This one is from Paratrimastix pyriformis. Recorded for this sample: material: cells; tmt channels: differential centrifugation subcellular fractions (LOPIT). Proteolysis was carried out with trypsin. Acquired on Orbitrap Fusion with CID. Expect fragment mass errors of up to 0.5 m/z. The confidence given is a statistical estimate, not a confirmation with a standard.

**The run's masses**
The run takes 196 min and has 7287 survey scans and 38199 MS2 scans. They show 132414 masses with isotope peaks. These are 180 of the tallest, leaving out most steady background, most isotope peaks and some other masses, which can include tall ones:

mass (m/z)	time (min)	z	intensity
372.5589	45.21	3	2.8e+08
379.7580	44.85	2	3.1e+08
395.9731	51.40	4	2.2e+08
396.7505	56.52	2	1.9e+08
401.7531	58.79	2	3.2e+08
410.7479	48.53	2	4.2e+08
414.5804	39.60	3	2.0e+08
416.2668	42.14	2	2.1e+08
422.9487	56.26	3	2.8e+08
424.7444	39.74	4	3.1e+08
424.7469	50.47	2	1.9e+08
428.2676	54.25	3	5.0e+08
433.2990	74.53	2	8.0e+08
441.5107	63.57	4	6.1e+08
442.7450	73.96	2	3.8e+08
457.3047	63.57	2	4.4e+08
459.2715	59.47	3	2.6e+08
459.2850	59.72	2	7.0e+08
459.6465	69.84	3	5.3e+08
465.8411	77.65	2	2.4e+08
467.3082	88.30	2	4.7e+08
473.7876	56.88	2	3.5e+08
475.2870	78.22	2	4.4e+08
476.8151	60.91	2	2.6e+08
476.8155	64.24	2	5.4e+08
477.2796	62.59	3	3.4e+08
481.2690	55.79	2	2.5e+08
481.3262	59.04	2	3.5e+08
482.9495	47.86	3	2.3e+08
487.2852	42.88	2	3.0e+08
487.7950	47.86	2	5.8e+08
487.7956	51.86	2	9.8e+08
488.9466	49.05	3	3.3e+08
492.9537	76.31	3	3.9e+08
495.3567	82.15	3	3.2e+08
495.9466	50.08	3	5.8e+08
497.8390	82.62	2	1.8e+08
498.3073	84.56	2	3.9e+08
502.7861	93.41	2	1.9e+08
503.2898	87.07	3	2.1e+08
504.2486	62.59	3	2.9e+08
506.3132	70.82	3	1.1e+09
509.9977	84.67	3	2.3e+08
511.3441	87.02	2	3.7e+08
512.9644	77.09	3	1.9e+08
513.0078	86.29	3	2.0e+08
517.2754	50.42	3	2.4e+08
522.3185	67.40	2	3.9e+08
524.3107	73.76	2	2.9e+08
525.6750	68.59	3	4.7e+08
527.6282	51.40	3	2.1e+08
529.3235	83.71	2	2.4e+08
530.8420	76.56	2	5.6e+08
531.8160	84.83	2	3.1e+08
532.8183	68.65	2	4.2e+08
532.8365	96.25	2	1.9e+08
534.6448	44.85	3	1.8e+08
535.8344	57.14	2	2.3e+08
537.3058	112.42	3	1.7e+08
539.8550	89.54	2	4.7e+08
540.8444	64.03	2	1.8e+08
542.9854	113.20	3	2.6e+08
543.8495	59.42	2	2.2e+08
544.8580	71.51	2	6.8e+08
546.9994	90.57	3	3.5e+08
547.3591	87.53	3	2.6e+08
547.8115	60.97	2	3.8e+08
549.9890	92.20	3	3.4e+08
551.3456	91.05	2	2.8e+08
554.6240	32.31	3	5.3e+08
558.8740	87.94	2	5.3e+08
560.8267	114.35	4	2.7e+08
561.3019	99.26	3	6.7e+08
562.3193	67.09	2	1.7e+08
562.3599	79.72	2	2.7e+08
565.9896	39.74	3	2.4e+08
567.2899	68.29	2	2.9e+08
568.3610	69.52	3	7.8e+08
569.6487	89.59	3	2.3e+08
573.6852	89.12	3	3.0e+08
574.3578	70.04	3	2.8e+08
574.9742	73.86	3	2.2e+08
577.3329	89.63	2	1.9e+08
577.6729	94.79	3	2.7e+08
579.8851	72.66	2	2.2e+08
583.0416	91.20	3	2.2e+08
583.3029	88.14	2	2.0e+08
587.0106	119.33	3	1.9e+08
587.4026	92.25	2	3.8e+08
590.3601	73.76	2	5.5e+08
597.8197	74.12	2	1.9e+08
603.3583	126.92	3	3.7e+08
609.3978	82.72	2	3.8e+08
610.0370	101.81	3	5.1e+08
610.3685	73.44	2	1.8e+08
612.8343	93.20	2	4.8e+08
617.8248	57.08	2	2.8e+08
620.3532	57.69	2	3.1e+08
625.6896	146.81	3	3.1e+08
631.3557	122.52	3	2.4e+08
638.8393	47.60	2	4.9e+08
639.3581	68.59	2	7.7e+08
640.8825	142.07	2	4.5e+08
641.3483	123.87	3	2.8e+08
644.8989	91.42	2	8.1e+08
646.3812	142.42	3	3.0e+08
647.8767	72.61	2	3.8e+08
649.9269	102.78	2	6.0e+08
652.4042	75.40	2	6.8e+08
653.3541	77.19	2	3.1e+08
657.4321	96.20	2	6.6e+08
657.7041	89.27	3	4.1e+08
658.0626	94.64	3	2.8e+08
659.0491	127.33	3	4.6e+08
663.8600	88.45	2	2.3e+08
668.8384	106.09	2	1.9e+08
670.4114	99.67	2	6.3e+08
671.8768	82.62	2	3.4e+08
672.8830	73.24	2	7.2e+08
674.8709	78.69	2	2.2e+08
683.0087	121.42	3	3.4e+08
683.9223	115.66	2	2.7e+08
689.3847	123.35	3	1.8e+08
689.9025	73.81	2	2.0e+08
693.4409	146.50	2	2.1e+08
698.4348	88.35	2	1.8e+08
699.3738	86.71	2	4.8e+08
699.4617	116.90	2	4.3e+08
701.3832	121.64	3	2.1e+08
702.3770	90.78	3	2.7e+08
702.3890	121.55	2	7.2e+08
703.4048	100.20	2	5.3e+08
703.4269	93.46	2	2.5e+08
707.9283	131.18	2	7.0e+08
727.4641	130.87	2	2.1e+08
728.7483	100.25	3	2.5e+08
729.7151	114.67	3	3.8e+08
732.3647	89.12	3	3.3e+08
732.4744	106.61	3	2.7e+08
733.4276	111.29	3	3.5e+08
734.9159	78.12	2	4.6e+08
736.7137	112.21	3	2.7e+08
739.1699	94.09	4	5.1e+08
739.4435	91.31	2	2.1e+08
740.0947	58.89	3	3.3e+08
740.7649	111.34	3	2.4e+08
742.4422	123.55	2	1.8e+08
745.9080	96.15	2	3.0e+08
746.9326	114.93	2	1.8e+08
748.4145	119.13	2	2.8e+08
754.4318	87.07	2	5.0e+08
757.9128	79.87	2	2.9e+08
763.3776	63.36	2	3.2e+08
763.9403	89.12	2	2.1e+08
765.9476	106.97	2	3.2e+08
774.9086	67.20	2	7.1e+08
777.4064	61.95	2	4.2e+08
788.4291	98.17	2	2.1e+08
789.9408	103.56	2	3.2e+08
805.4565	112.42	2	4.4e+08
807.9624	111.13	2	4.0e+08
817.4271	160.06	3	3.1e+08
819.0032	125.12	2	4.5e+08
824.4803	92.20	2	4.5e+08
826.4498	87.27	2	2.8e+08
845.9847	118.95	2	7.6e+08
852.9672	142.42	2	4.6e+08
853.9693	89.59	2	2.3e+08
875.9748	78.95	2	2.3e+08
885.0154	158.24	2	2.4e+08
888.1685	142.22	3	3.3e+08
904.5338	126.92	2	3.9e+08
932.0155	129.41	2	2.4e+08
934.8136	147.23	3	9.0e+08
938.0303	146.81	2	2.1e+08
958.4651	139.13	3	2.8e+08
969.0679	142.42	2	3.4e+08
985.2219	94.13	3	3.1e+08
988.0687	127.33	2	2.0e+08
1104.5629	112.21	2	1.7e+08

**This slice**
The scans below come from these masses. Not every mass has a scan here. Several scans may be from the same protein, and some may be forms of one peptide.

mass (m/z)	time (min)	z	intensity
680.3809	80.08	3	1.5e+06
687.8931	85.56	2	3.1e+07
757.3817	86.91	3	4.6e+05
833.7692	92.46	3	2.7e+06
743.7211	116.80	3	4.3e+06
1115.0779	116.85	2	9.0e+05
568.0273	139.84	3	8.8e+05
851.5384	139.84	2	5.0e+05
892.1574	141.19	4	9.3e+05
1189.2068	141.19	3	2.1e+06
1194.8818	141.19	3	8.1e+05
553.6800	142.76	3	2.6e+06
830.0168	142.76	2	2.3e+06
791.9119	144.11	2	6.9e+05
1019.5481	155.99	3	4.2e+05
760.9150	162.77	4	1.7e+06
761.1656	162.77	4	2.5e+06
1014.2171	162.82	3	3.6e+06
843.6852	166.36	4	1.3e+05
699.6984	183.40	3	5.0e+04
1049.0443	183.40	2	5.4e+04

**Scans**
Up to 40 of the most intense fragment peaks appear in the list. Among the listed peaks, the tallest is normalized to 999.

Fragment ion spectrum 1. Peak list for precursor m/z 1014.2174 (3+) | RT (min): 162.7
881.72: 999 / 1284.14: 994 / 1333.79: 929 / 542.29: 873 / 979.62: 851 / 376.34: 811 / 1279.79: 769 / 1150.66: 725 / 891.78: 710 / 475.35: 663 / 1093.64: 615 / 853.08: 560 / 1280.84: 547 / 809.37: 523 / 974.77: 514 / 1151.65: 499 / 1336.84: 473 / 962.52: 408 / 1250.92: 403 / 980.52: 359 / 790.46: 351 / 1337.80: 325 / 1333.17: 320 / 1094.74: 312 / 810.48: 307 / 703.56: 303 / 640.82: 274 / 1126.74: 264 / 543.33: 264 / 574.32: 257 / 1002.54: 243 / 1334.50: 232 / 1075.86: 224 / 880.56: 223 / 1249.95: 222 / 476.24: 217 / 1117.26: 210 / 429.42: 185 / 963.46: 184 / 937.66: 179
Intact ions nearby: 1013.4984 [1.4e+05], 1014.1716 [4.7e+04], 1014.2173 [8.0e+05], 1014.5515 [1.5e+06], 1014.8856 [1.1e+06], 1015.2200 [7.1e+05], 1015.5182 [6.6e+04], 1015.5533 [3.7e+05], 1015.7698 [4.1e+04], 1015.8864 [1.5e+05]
Best match: (tmt)-AAGLPGIAVNWGPWGDVGMATSEVVK(tmt) - high, 99%
From: Narbonolide/10-deoxymethynolide synthase PikA1 (PAPYR_8948, A0ABQ8U9J5)
Fragment annotation: y1 (376.34), b3 (429.42), y2 (475.35), y2 13C (476.24), b4 (542.29), b4 13C (543.33), y3 (574.32), y4 (703.56), y5 (790.46), b7 (809.37), y14(2+) (853.08), b8 (880.56), y15(2+) (881.72), y7 (962.52), y7 13C (963.46), b18(2+) or y16(2+) (974.77), b9 (979.62), b9 13C (980.52), b20(2+) (1075.86), y8 or b10 (1093.64), y9 (1150.66), y9 13C (1151.65), y22(2+) or y10 (1249.95), b11 (1279.79), b11 13C (1280.84), b24(2+) (1284.14), b25(2+) (1333.17), b12 (1336.84), b12 13C (1337.80)

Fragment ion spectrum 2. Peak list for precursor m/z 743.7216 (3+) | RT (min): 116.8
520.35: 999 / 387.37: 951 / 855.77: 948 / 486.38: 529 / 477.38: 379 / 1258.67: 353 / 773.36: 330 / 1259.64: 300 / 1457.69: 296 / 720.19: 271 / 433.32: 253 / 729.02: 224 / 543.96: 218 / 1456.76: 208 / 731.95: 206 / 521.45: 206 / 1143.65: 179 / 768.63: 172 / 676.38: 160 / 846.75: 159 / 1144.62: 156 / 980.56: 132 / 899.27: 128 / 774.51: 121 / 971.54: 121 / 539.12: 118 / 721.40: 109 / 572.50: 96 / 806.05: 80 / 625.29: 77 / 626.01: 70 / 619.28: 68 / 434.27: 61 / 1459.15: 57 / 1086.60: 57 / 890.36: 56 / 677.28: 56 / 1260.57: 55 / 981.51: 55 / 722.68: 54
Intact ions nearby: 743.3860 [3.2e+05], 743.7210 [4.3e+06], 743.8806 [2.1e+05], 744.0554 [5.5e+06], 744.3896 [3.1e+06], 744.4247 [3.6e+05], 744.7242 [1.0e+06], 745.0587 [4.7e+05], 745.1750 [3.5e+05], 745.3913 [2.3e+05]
Best match: (tmt)-FDVEPYYDPTPGVSGK(tmt) - high, 99%
From: Narbonolide/10-deoxymethynolide synthase PikA1 (PAPYR_8948, A0ABQ8U9J5)
Fragment annotation: y6(2+) (387.37), y2 (433.32), y2 13C (434.27), y8-H2O(2+) (477.38), y8(2+) (486.38), y3 (520.35), y3 13C (521.45), y9(2+) (543.96), b7(2+) (572.50), y4 (619.28), y10(2+) (625.29), y5 (676.38), y5 13C (677.28), b10-H2O(2+) or b4 (720.19), b10(2+) (729.02), b11-H2O(2+) (768.63), y6 (773.36), y6 13C (774.51), b12(2+) (806.05), b13-H2O(2+) (846.75), b13(2+) (855.77), b14(2+) (899.27), y8 (971.54), b6 (980.56), b6 13C (981.51), y9 (1086.60), b7 (1143.65), b7 13C (1144.62), b8 (1258.67), b8 13C (1259.64), b10 (1456.76)

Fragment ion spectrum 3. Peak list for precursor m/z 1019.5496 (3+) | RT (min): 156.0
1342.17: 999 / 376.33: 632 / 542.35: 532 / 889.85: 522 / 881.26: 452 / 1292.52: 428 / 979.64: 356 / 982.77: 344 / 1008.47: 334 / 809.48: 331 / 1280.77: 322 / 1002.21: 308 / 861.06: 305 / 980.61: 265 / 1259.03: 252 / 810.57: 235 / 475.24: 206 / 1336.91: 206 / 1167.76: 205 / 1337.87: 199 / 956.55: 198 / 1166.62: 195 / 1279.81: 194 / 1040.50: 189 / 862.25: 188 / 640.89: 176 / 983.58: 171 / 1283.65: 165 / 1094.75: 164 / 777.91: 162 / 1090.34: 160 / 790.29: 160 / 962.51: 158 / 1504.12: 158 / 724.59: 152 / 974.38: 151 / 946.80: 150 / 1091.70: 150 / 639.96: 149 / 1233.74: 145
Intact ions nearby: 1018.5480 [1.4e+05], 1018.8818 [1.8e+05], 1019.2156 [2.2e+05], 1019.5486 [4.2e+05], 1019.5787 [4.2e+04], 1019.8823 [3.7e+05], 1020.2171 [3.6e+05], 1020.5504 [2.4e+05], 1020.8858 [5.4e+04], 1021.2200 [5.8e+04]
Relative to scan 1, the neutral mass is about 16.00 Da heavier. Recurring here: that scan's b4, b7, b9, b11, b12, y1, y2 and y7. Shifted by that mass, divided by the ion's charge: that scan's y9 to 1166.62, y14(2+) to 861.06, y15(2+) to 889.85.
Best match: (tmt)-AAGLPGIAVNWGPWGDVGM(ox)ATSEVVK(tmt) - fairly high, 90%
From: Narbonolide/10-deoxymethynolide synthase PikA1 (PAPYR_8948, A0ABQ8U9J5)
Fragment annotation: y1 (376.33), y2 (475.24), b4 (542.35), b7 (809.48), y14(2+) (861.06), y15(2+) (889.85), y7 (962.51), b9 (979.64), b9 13C (980.61), y16(2+) (982.77), y8-H2O (1091.70), y9 (1166.62), b11 (1279.81), b12 (1336.91), b12 13C (1337.87)

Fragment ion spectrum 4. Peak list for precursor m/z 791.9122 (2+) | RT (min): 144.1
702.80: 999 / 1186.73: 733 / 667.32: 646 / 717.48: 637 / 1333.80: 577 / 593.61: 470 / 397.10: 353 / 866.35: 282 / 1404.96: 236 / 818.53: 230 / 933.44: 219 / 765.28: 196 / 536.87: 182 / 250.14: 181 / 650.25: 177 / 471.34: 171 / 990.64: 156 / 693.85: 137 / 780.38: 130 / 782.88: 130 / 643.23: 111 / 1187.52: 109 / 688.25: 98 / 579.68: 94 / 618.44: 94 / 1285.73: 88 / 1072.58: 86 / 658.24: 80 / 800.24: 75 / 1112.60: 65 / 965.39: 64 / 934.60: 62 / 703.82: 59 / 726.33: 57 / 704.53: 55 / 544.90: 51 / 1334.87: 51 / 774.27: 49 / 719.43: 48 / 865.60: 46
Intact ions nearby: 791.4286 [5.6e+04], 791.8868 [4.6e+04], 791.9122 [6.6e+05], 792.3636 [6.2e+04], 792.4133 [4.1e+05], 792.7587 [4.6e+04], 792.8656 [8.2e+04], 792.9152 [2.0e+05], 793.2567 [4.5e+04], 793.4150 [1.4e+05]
Best match: (tmt)-AAVFVTDGPVFAC(cam) - high, 99%
From: Narbonolide/10-deoxymethynolide synthase PikA1 (PAPYR_8948, A0ABQ8U9J5)
Fragment annotation: y2 (250.14), y3 (397.10), b3 (471.34), y5 (593.61), b4 (618.44), y6 (650.25), b5 (717.48), y7 (765.28), prec-H2O(2+) (782.88), b6 (818.53), y8 (866.35), b7 (933.44), b7 13C (934.60), y9 (965.39), b8 (990.64), y10 (1112.60), b10 (1186.73), b11 (1333.80), b11 13C (1334.87), b12 (1404.96)

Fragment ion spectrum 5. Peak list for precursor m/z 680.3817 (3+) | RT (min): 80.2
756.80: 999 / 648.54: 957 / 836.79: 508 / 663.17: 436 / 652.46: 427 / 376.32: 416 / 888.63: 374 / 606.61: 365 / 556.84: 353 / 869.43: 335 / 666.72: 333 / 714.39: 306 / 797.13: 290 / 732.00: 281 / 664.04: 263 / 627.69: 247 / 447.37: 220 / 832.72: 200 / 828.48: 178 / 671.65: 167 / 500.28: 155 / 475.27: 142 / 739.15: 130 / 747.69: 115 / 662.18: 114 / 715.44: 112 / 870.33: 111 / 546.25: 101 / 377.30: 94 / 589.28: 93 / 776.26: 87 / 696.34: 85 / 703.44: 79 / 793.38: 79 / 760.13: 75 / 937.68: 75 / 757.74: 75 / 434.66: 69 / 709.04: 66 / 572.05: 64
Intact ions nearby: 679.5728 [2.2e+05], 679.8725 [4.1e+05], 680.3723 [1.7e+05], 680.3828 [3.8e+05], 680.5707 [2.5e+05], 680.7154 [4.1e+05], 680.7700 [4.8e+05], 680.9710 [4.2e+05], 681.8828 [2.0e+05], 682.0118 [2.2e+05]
Best match: (tmt)-HC(cam)QAAAMLVNPAVAK(tmt) - high, 99%
From: Narbonolide/10-deoxymethynolide synthase PikA1 (PAPYR_8948, A0ABQ8U9J5)
Fragment annotation: y1 (376.32), y1 13C (377.30), b6(2+) (434.66), y2 (447.37), b7(2+) (500.28), y3 (546.25), b8(2+) (556.84), b9(2+) (606.61), b10(2+) (663.17), y5-H2O (696.34), y5 (714.39), y5 13C (715.44), b12(2+) (747.69), y13(2+) (756.80), b13(2+) (797.13), y6 (828.48), b14(2+) (832.72), y14(2+) (836.79)

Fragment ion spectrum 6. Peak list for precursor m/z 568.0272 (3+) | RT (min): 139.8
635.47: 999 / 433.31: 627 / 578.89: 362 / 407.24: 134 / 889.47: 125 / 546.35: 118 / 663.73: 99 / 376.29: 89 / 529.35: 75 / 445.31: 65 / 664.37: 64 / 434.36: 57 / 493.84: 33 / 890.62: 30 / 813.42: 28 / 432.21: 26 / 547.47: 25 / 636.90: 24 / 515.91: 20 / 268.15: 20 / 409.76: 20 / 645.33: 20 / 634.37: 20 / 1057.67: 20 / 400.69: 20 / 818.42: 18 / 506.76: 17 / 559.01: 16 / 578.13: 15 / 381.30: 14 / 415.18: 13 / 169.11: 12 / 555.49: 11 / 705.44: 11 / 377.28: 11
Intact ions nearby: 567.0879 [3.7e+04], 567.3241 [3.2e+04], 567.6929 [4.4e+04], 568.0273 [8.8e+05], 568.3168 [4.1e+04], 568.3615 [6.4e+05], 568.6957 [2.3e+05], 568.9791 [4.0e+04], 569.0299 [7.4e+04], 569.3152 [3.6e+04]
Best match: (tmt)-FLQSLAPAVLGK(tmt) - high, 99%
From: Narbonolide/10-deoxymethynolide synthase PikA1 (PAPYR_8948, A0ABQ8U9J5)
Fragment annotation: y1 (376.29), y6(2+) (407.24), b5(2+) (409.76), y2 (433.31), y2 13C (434.36), b6(2+) (445.31), b7(2+) (493.84), y3 (546.35), y3 13C (547.47), b9(2+) (578.89), b10(2+) (635.47), b11(2+) (664.37), y6 (813.42), b5 (818.42), b6 (889.47), b6 13C (890.62), b8 (1057.67)

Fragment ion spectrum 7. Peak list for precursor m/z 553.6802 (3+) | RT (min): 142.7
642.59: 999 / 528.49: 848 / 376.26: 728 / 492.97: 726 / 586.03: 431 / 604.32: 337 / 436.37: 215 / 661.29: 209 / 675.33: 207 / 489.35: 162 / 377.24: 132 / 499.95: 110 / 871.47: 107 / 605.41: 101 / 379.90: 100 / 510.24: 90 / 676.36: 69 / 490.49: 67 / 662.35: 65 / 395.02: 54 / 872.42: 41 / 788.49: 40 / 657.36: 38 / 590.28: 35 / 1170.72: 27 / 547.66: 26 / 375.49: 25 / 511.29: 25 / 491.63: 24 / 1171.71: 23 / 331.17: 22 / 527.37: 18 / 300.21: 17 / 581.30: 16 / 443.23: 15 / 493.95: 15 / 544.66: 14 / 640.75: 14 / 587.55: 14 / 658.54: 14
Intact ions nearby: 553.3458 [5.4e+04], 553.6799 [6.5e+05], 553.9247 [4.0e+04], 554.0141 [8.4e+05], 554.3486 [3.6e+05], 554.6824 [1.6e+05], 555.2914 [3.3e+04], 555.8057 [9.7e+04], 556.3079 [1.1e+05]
Best match: (tmt)-AAAFAPLLADLK(tmt) - high, 99%
From: Narbonolide/10-deoxymethynolide synthase PikA1 (PAPYR_8948, A0ABQ8U9J5)
Fragment annotation: b5(2+) (331.17), y1 (376.26), y1 13C (377.24), b6(2+) (379.90), b7(2+) (436.37), b3 (443.23), y2 (489.35), y2 13C (490.49), b8(2+) (492.97), y7(2+) (499.95), b9(2+) (528.49), prec-H2O(3+) (547.66), b10(2+) (586.03), b4 (590.28), y3 (604.32), y3 13C (605.41), b11(2+) (642.59), y4-H2O (657.36), y4-H2O 13C (658.54), b5 (661.29), b5 13C (662.35), y4 (675.33), y4 13C (676.36), y5 (788.49), b7 (871.47), b7 13C (872.42), b10 (1170.72), b10 13C (1171.71)

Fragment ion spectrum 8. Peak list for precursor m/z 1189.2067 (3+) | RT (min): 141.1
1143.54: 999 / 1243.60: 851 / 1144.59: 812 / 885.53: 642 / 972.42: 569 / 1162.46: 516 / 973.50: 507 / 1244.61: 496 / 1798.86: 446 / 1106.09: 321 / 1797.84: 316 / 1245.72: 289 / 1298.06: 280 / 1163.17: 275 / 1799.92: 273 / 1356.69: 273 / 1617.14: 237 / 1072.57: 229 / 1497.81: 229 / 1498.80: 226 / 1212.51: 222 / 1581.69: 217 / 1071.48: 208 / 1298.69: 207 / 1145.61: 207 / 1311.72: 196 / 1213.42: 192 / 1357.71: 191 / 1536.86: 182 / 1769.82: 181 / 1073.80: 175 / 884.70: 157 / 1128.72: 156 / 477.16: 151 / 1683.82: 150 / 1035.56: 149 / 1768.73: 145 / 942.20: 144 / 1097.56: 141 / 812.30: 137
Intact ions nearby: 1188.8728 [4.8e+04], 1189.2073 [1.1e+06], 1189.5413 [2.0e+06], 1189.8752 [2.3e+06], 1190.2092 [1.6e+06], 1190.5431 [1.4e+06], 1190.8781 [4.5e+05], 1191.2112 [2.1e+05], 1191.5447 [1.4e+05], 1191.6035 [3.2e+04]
Best match: (tmt)-YQGFMESAPASVDANPEWLGDVC(cam)YTAAAC(cam)R - fairly high, 90%
From: Narbonolide/10-deoxymethynolide synthase PikA1 (PAPYR_8948, A0ABQ8U9J5)
Fragment annotation: y4 (477.16), y7 (812.30), y15(2+) (884.70), y16(2+) (942.20), y8 (972.42), y9 (1071.48), b7 (1072.57), b8 (1143.54), b8 13C (1144.59), b19(2+) (1162.46), y11 (1243.60), y11 13C (1244.61), b22(2+) (1298.06), b10 (1311.72), y12 (1356.69), y12 13C (1357.71), b12 (1497.81), b12 13C (1498.80), b14 (1683.82), y15 (1768.73), b15 (1797.84)

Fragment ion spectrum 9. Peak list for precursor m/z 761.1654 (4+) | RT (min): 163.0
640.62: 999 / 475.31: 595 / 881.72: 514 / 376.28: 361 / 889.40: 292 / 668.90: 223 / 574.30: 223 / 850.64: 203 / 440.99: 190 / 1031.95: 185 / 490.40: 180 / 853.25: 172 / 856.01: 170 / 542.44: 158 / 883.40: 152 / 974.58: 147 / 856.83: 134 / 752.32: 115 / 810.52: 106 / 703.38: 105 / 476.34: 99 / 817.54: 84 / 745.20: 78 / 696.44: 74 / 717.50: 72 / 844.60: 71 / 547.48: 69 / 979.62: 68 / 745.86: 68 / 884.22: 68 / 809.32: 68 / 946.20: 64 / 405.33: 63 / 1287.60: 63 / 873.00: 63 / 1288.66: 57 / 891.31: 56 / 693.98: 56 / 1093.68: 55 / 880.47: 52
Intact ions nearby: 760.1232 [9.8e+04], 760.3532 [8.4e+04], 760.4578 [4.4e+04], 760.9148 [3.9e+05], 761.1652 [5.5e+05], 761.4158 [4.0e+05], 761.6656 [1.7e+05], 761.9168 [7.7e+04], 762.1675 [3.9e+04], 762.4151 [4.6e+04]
Best match: (tmt)-AAGLPGIAVNWGPWGDVGMATSEVVK(tmt) via the M+1 peak - high, 99%
From: Narbonolide/10-deoxymethynolide synthase PikA1 (PAPYR_8948, A0ABQ8U9J5)
Fragment annotation: y1 (376.28), b7(2+) (405.33), b8(2+) (440.99), y2 (475.31), y2 13C (476.34), b9(2+) (490.40), b4 (542.44), y3 (574.30), b11(2+) (640.62), b12(2+) (668.90), b6 (696.44), y4 (703.38), b13(2+) (717.50), b14(2+) (810.52), y14(2+) (853.25), b8 (880.47), y15(2+) (881.72), b17(2+) (946.20), y16(2+) or b18(2+) (974.58), b9 (979.62), y17(2+) (1031.95)

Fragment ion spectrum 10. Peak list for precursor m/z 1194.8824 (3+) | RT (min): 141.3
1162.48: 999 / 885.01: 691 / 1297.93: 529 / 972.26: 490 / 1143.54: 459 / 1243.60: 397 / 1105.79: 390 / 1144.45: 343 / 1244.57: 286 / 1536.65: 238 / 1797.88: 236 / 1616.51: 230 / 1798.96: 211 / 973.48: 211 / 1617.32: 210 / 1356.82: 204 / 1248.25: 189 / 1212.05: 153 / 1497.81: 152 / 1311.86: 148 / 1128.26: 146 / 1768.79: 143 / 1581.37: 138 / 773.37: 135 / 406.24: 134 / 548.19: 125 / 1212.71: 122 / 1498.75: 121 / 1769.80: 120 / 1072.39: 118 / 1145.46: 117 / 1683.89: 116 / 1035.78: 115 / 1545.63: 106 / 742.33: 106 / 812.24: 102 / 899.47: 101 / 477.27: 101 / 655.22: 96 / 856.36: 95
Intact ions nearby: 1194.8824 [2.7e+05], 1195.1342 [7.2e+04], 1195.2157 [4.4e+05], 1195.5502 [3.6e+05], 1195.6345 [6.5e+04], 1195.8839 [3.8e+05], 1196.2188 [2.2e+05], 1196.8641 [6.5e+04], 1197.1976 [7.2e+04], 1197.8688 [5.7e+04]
Best match: (tmt)-YQGFM(ox)ESAPASVDANPEWLGDVC(cam)YTAAAC(cam)R via the M+1 peak - medium, 70% / (tmt)-YQGFMESAPASVDANPEW(ox)LGDVC(cam)YTAAAC(cam)R via the M+1 peak - very low, 10% / (tmt)-YQGFM(ox)ESAPASVDAN(deam)PEWLGDVC(cam)YTAAAC(cam)R - very low, 5%
From: Narbonolide/10-deoxymethynolide synthase PikA1 (PAPYR_8948, A0ABQ8U9J5)
Fragment annotation (first sequence): y3 (406.24), y4 (477.27), y5 (548.19), y15(2+) (885.01), y8 (972.26), y20(2+) (1128.26), y22(2+) (1212.05), y11 (1243.60), y11 13C (1244.57), y12 (1356.82), y15 (1768.79), y15 13C (1769.80)

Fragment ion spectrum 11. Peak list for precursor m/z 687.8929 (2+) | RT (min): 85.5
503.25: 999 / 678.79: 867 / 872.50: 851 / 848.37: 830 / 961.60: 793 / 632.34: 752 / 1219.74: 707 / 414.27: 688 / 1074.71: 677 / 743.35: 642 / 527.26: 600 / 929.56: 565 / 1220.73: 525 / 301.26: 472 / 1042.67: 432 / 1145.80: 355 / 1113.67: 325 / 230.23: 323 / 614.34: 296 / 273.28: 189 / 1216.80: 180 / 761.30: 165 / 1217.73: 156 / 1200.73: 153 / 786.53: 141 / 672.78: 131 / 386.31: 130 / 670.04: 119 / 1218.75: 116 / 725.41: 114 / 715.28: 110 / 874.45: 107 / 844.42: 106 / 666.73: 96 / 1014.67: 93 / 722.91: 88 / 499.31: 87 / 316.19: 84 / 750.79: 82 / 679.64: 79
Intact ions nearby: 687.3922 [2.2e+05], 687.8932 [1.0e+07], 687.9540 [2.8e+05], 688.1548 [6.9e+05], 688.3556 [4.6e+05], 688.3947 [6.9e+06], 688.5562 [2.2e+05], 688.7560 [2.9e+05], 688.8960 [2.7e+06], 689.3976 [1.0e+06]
Best match: (tmt)-ALLSEEGLASR - high, 99%
From: Narbonolide/10-deoxymethynolide synthase PikA1 (PAPYR_8948, A0ABQ8U9J5)
Fragment annotation: a1 (273.28), b1 (301.26), y3-NH3 (316.19), a2 (386.31), b2 (414.27), a3 (499.31), y5 (503.25), b3 (527.26), b4 (614.34), y6 (632.34), prec-H2O(2+) (678.79), b5-H2O (725.41), b5 (743.35), y7 (761.30), a6 (844.42), y8 (848.37), b6 (872.50), b7 (929.56), y9 (961.60), a8 (1014.67), b8 (1042.67), y10 (1074.71), b9 (1113.67), b10 (1200.73)

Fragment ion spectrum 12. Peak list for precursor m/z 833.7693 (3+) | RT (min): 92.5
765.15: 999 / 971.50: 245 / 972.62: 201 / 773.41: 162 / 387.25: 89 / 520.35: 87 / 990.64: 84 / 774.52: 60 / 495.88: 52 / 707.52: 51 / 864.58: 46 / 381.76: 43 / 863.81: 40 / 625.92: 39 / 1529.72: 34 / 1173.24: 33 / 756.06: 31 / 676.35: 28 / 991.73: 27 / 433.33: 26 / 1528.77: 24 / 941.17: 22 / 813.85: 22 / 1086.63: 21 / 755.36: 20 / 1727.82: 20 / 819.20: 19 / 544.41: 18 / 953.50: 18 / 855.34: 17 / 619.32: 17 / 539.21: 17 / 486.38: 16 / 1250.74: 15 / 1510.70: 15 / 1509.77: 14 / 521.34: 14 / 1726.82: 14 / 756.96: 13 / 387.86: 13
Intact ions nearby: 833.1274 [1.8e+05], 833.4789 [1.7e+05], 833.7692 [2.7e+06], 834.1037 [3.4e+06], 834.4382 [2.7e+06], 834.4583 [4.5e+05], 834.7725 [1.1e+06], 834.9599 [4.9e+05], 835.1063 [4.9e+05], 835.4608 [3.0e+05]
Compared with scan 2, this peptide measures about 270.14 Da heavier. The peaks in common include that scan's y2, y3, y5, y6, y6(2+), y8 and y9. Moved by the same mass, divided by the ion's charge: that scan's b6 to 1250.74 (b8 here), b8 to 1528.77 (b10 here), b10 to 1726.82 (b12 here), b10(2+) to 863.81 (b12(2+) here), b12(2+) to 941.17 (b14(2+) here).
Best match: (tmt)-NRFDVEPYYDPTPGVSGK(tmt) - high, 99%
From: Narbonolide/10-deoxymethynolide synthase PikA1 (PAPYR_8948, A0ABQ8U9J5)
Fragment annotation: b4(2+) (381.76), y6(2+) (387.25), y2 (433.33), b6(2+) (495.88), y3 (520.35), y3 13C (521.34), y5 (676.35), b10(2+) (765.15), y6 (773.41), y6 13C (774.52), b11(2+) (813.85), b12(2+) (863.81), b14(2+) (941.17), y8 (971.50), b6 or b15(2+) (990.64), y9 (1086.63), b8 (1250.74), y12 (1509.77), b10 (1528.77), b12 (1726.82)

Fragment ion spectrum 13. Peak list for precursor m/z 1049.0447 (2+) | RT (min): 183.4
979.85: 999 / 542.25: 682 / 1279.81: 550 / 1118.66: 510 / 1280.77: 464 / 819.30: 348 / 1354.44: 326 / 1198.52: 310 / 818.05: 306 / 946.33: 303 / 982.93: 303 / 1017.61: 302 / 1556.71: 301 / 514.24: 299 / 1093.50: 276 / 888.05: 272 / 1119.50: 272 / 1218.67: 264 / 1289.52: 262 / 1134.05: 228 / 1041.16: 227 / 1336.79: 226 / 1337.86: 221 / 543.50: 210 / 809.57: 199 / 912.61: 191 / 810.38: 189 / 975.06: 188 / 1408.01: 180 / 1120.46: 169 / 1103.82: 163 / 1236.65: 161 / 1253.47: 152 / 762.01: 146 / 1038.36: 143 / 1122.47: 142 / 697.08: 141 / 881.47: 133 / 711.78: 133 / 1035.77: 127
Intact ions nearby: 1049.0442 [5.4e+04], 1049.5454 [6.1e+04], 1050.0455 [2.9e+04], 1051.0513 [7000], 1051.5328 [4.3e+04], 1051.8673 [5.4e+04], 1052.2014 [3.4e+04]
Against scan 1, this peptide measures about 943.56 Da lighter. Shared peaks include that scan's b4, b7, b9, b11 and b12.
Best match: (tmt)-AAGLPGIAVNWGPWGDVGM - fairly high, 85%
From: Narbonolide/10-deoxymethynolide synthase PikA1 (PAPYR_8948, A0ABQ8U9J5)
Fragment annotation: b4 (542.25), b7 (809.57), b9 (979.85), b10 (1093.50), y10 (1118.66), y10 13C (1119.50), b11 (1279.81), b11 13C (1280.77), b12 (1336.79), b12 13C (1337.86)

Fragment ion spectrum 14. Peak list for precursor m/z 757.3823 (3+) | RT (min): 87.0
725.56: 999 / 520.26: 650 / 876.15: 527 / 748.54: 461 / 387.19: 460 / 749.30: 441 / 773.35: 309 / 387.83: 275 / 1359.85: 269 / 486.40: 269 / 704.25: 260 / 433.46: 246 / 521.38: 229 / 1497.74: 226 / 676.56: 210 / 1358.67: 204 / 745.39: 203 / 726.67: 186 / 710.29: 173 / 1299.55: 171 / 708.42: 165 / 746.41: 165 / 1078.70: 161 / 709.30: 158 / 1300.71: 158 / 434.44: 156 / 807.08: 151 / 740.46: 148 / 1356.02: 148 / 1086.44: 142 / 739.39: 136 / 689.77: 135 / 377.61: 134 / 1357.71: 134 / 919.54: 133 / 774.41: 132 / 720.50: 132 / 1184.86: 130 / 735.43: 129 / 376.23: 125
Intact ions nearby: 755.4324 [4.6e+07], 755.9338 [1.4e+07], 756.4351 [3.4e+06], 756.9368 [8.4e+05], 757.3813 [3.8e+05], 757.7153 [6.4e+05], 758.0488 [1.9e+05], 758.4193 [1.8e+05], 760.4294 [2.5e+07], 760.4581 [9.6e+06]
Against scan 12, the neutral mass is about 229.16 Da lighter. Recurring here: scan 12's y2, y3, y5, y6, y6(2+) and y9. Moved by the same mass: scan 12's b10 to 1299.55, b12 to 1497.74.
Best match: NRFDVEPYYDPTPGVSGK(tmt) - fairly high, 90%
From: Narbonolide/10-deoxymethynolide synthase PikA1 (PAPYR_8948, A0ABQ8U9J5)
Fragment annotation: y1 (376.23), y6(2+) (387.19), y2 (433.46), y8(2+) (486.40), y3 (520.26), y3 13C (521.38), y5 (676.56), b11-H2O(2+) (689.77), b12-H2O(2+) (740.46), y6 (773.35), y6 13C (774.41), b15(2+) (876.15), b16(2+) (919.54), y17(2+) (1078.70), y9 (1086.44), b10 (1299.55), b10 13C (1300.71), b12 (1497.74)

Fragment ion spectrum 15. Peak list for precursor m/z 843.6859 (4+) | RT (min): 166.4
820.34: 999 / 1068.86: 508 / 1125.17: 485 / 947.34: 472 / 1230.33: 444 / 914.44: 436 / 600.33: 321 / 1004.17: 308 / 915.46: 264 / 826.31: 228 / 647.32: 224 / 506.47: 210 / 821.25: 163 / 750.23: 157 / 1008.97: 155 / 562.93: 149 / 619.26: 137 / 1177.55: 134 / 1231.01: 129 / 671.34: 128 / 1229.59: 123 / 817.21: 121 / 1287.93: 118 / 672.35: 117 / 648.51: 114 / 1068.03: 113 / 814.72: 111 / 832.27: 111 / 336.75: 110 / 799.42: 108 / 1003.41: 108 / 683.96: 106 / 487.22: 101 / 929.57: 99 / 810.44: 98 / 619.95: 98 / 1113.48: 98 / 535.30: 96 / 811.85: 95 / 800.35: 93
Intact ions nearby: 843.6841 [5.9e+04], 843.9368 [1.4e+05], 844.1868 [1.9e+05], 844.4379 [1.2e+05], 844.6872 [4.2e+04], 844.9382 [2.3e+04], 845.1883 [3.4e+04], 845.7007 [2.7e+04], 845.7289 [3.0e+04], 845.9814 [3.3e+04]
Best match: (tmt)-DAALAQDPILEIDDFVMHQPLYLNASSR - fairly high, 90%
From: Narbonolide/10-deoxymethynolide synthase PikA1 (PAPYR_8948, A0ABQ8U9J5)
Fragment annotation: b3 (487.22), b8(2+) (506.47), b9(2+) (562.93), b4 (600.33), y6 (647.32), y6 13C (648.51), b5 (671.34), b11(2+) (683.96), y19(3+) (750.23), b6 (799.42), y7 (810.44), y21(3+) (820.34), y14(2+) (832.27), b7 (914.44), b7 13C (915.46), y16(2+) (947.34), y17(2+) or y9-NH3 (1003.41), y18(2+) (1068.03), y21(2+) (1229.59)

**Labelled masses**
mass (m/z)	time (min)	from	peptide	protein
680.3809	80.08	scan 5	(tmt)-HC(cam)QAAAMLVNPAVAK(tmt)	Narbonolide/10-deoxymethynolide synthase PikA1 (A0ABQ8U9J5)
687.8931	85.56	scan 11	(tmt)-ALLSEEGLASR	Narbonolide/10-deoxymethynolide synthase PikA1 (A0ABQ8U9J5)
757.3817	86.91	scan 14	NRFDVEPYYDPTPGVSGK(tmt)	Narbonolide/10-deoxymethynolide synthase PikA1 (A0ABQ8U9J5)
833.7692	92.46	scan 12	(tmt)-NRFDVEPYYDPTPGVSGK(tmt)	Narbonolide/10-deoxymethynolide synthase PikA1 (A0ABQ8U9J5)
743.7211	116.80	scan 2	(tmt)-FDVEPYYDPTPGVSGK(tmt)	Narbonolide/10-deoxymethynolide synthase PikA1 (A0ABQ8U9J5)
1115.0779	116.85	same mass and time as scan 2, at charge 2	(tmt)-FDVEPYYDPTPGVSGK(tmt)	Narbonolide/10-deoxymethynolide synthase PikA1 (A0ABQ8U9J5)
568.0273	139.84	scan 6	(tmt)-FLQSLAPAVLGK(tmt)	Narbonolide/10-deoxymethynolide synthase PikA1 (A0ABQ8U9J5)
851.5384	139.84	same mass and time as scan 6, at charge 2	(tmt)-FLQSLAPAVLGK(tmt)	Narbonolide/10-deoxymethynolide synthase PikA1 (A0ABQ8U9J5)
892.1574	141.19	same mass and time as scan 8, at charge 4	(tmt)-YQGFMESAPASVDANPEWLGDVC(cam)YTAAAC(cam)R	Narbonolide/10-deoxymethynolide synthase PikA1 (A0ABQ8U9J5)
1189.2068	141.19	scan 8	(tmt)-YQGFMESAPASVDANPEWLGDVC(cam)YTAAAC(cam)R	Narbonolide/10-deoxymethynolide synthase PikA1 (A0ABQ8U9J5)
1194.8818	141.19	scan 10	(tmt)-YQGFM(ox)ESAPASVDANPEWLGDVC(cam)YTAAAC(cam)R via the M+1 peak (modification uncertain)	Narbonolide/10-deoxymethynolide synthase PikA1 (A0ABQ8U9J5)
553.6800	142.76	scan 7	(tmt)-AAAFAPLLADLK(tmt)	Narbonolide/10-deoxymethynolide synthase PikA1 (A0ABQ8U9J5)
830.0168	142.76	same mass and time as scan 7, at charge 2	(tmt)-AAAFAPLLADLK(tmt)	Narbonolide/10-deoxymethynolide synthase PikA1 (A0ABQ8U9J5)
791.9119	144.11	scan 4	(tmt)-AAVFVTDGPVFAC(cam)	Narbonolide/10-deoxymethynolide synthase PikA1 (A0ABQ8U9J5)
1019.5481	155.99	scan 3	(tmt)-AAGLPGIAVNWGPWGDVGM(ox)ATSEVVK(tmt)	Narbonolide/10-deoxymethynolide synthase PikA1 (A0ABQ8U9J5)
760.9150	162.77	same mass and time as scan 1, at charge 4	(tmt)-AAGLPGIAVNWGPWGDVGMATSEVVK(tmt)	Narbonolide/10-deoxymethynolide synthase PikA1 (A0ABQ8U9J5)
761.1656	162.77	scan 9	(tmt)-AAGLPGIAVNWGPWGDVGMATSEVVK(tmt) via the M+1 peak	Narbonolide/10-deoxymethynolide synthase PikA1 (A0ABQ8U9J5)
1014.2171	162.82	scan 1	(tmt)-AAGLPGIAVNWGPWGDVGMATSEVVK(tmt)	Narbonolide/10-deoxymethynolide synthase PikA1 (A0ABQ8U9J5)
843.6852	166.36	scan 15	(tmt)-DAALAQDPILEIDDFVMHQPLYLNASSR	Narbonolide/10-deoxymethynolide synthase PikA1 (A0ABQ8U9J5)
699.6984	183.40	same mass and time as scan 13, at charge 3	(tmt)-AAGLPGIAVNWGPWGDVGM	Narbonolide/10-deoxymethynolide synthase PikA1 (A0ABQ8U9J5)
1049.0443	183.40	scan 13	(tmt)-AAGLPGIAVNWGPWGDVGM	Narbonolide/10-deoxymethynolide synthase PikA1 (A0ABQ8U9J5)

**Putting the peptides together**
- Scans 1, 2, 3, 4, 5, 6, 7, 8, 9, 10, 11, 12, 13, 14 and 15: 11 peptides of Narbonolide/10-deoxymethynolide synthase PikA1 (PAPYR_8948, A0ABQ8U9J5). These scans cover residues 12119-12148, 12631-12658, 12698-12712, 12946-12958, 13091-13102, 13215-13225, 13314-13339, 13383-13394 and 13687-13704 of its 17079 residues.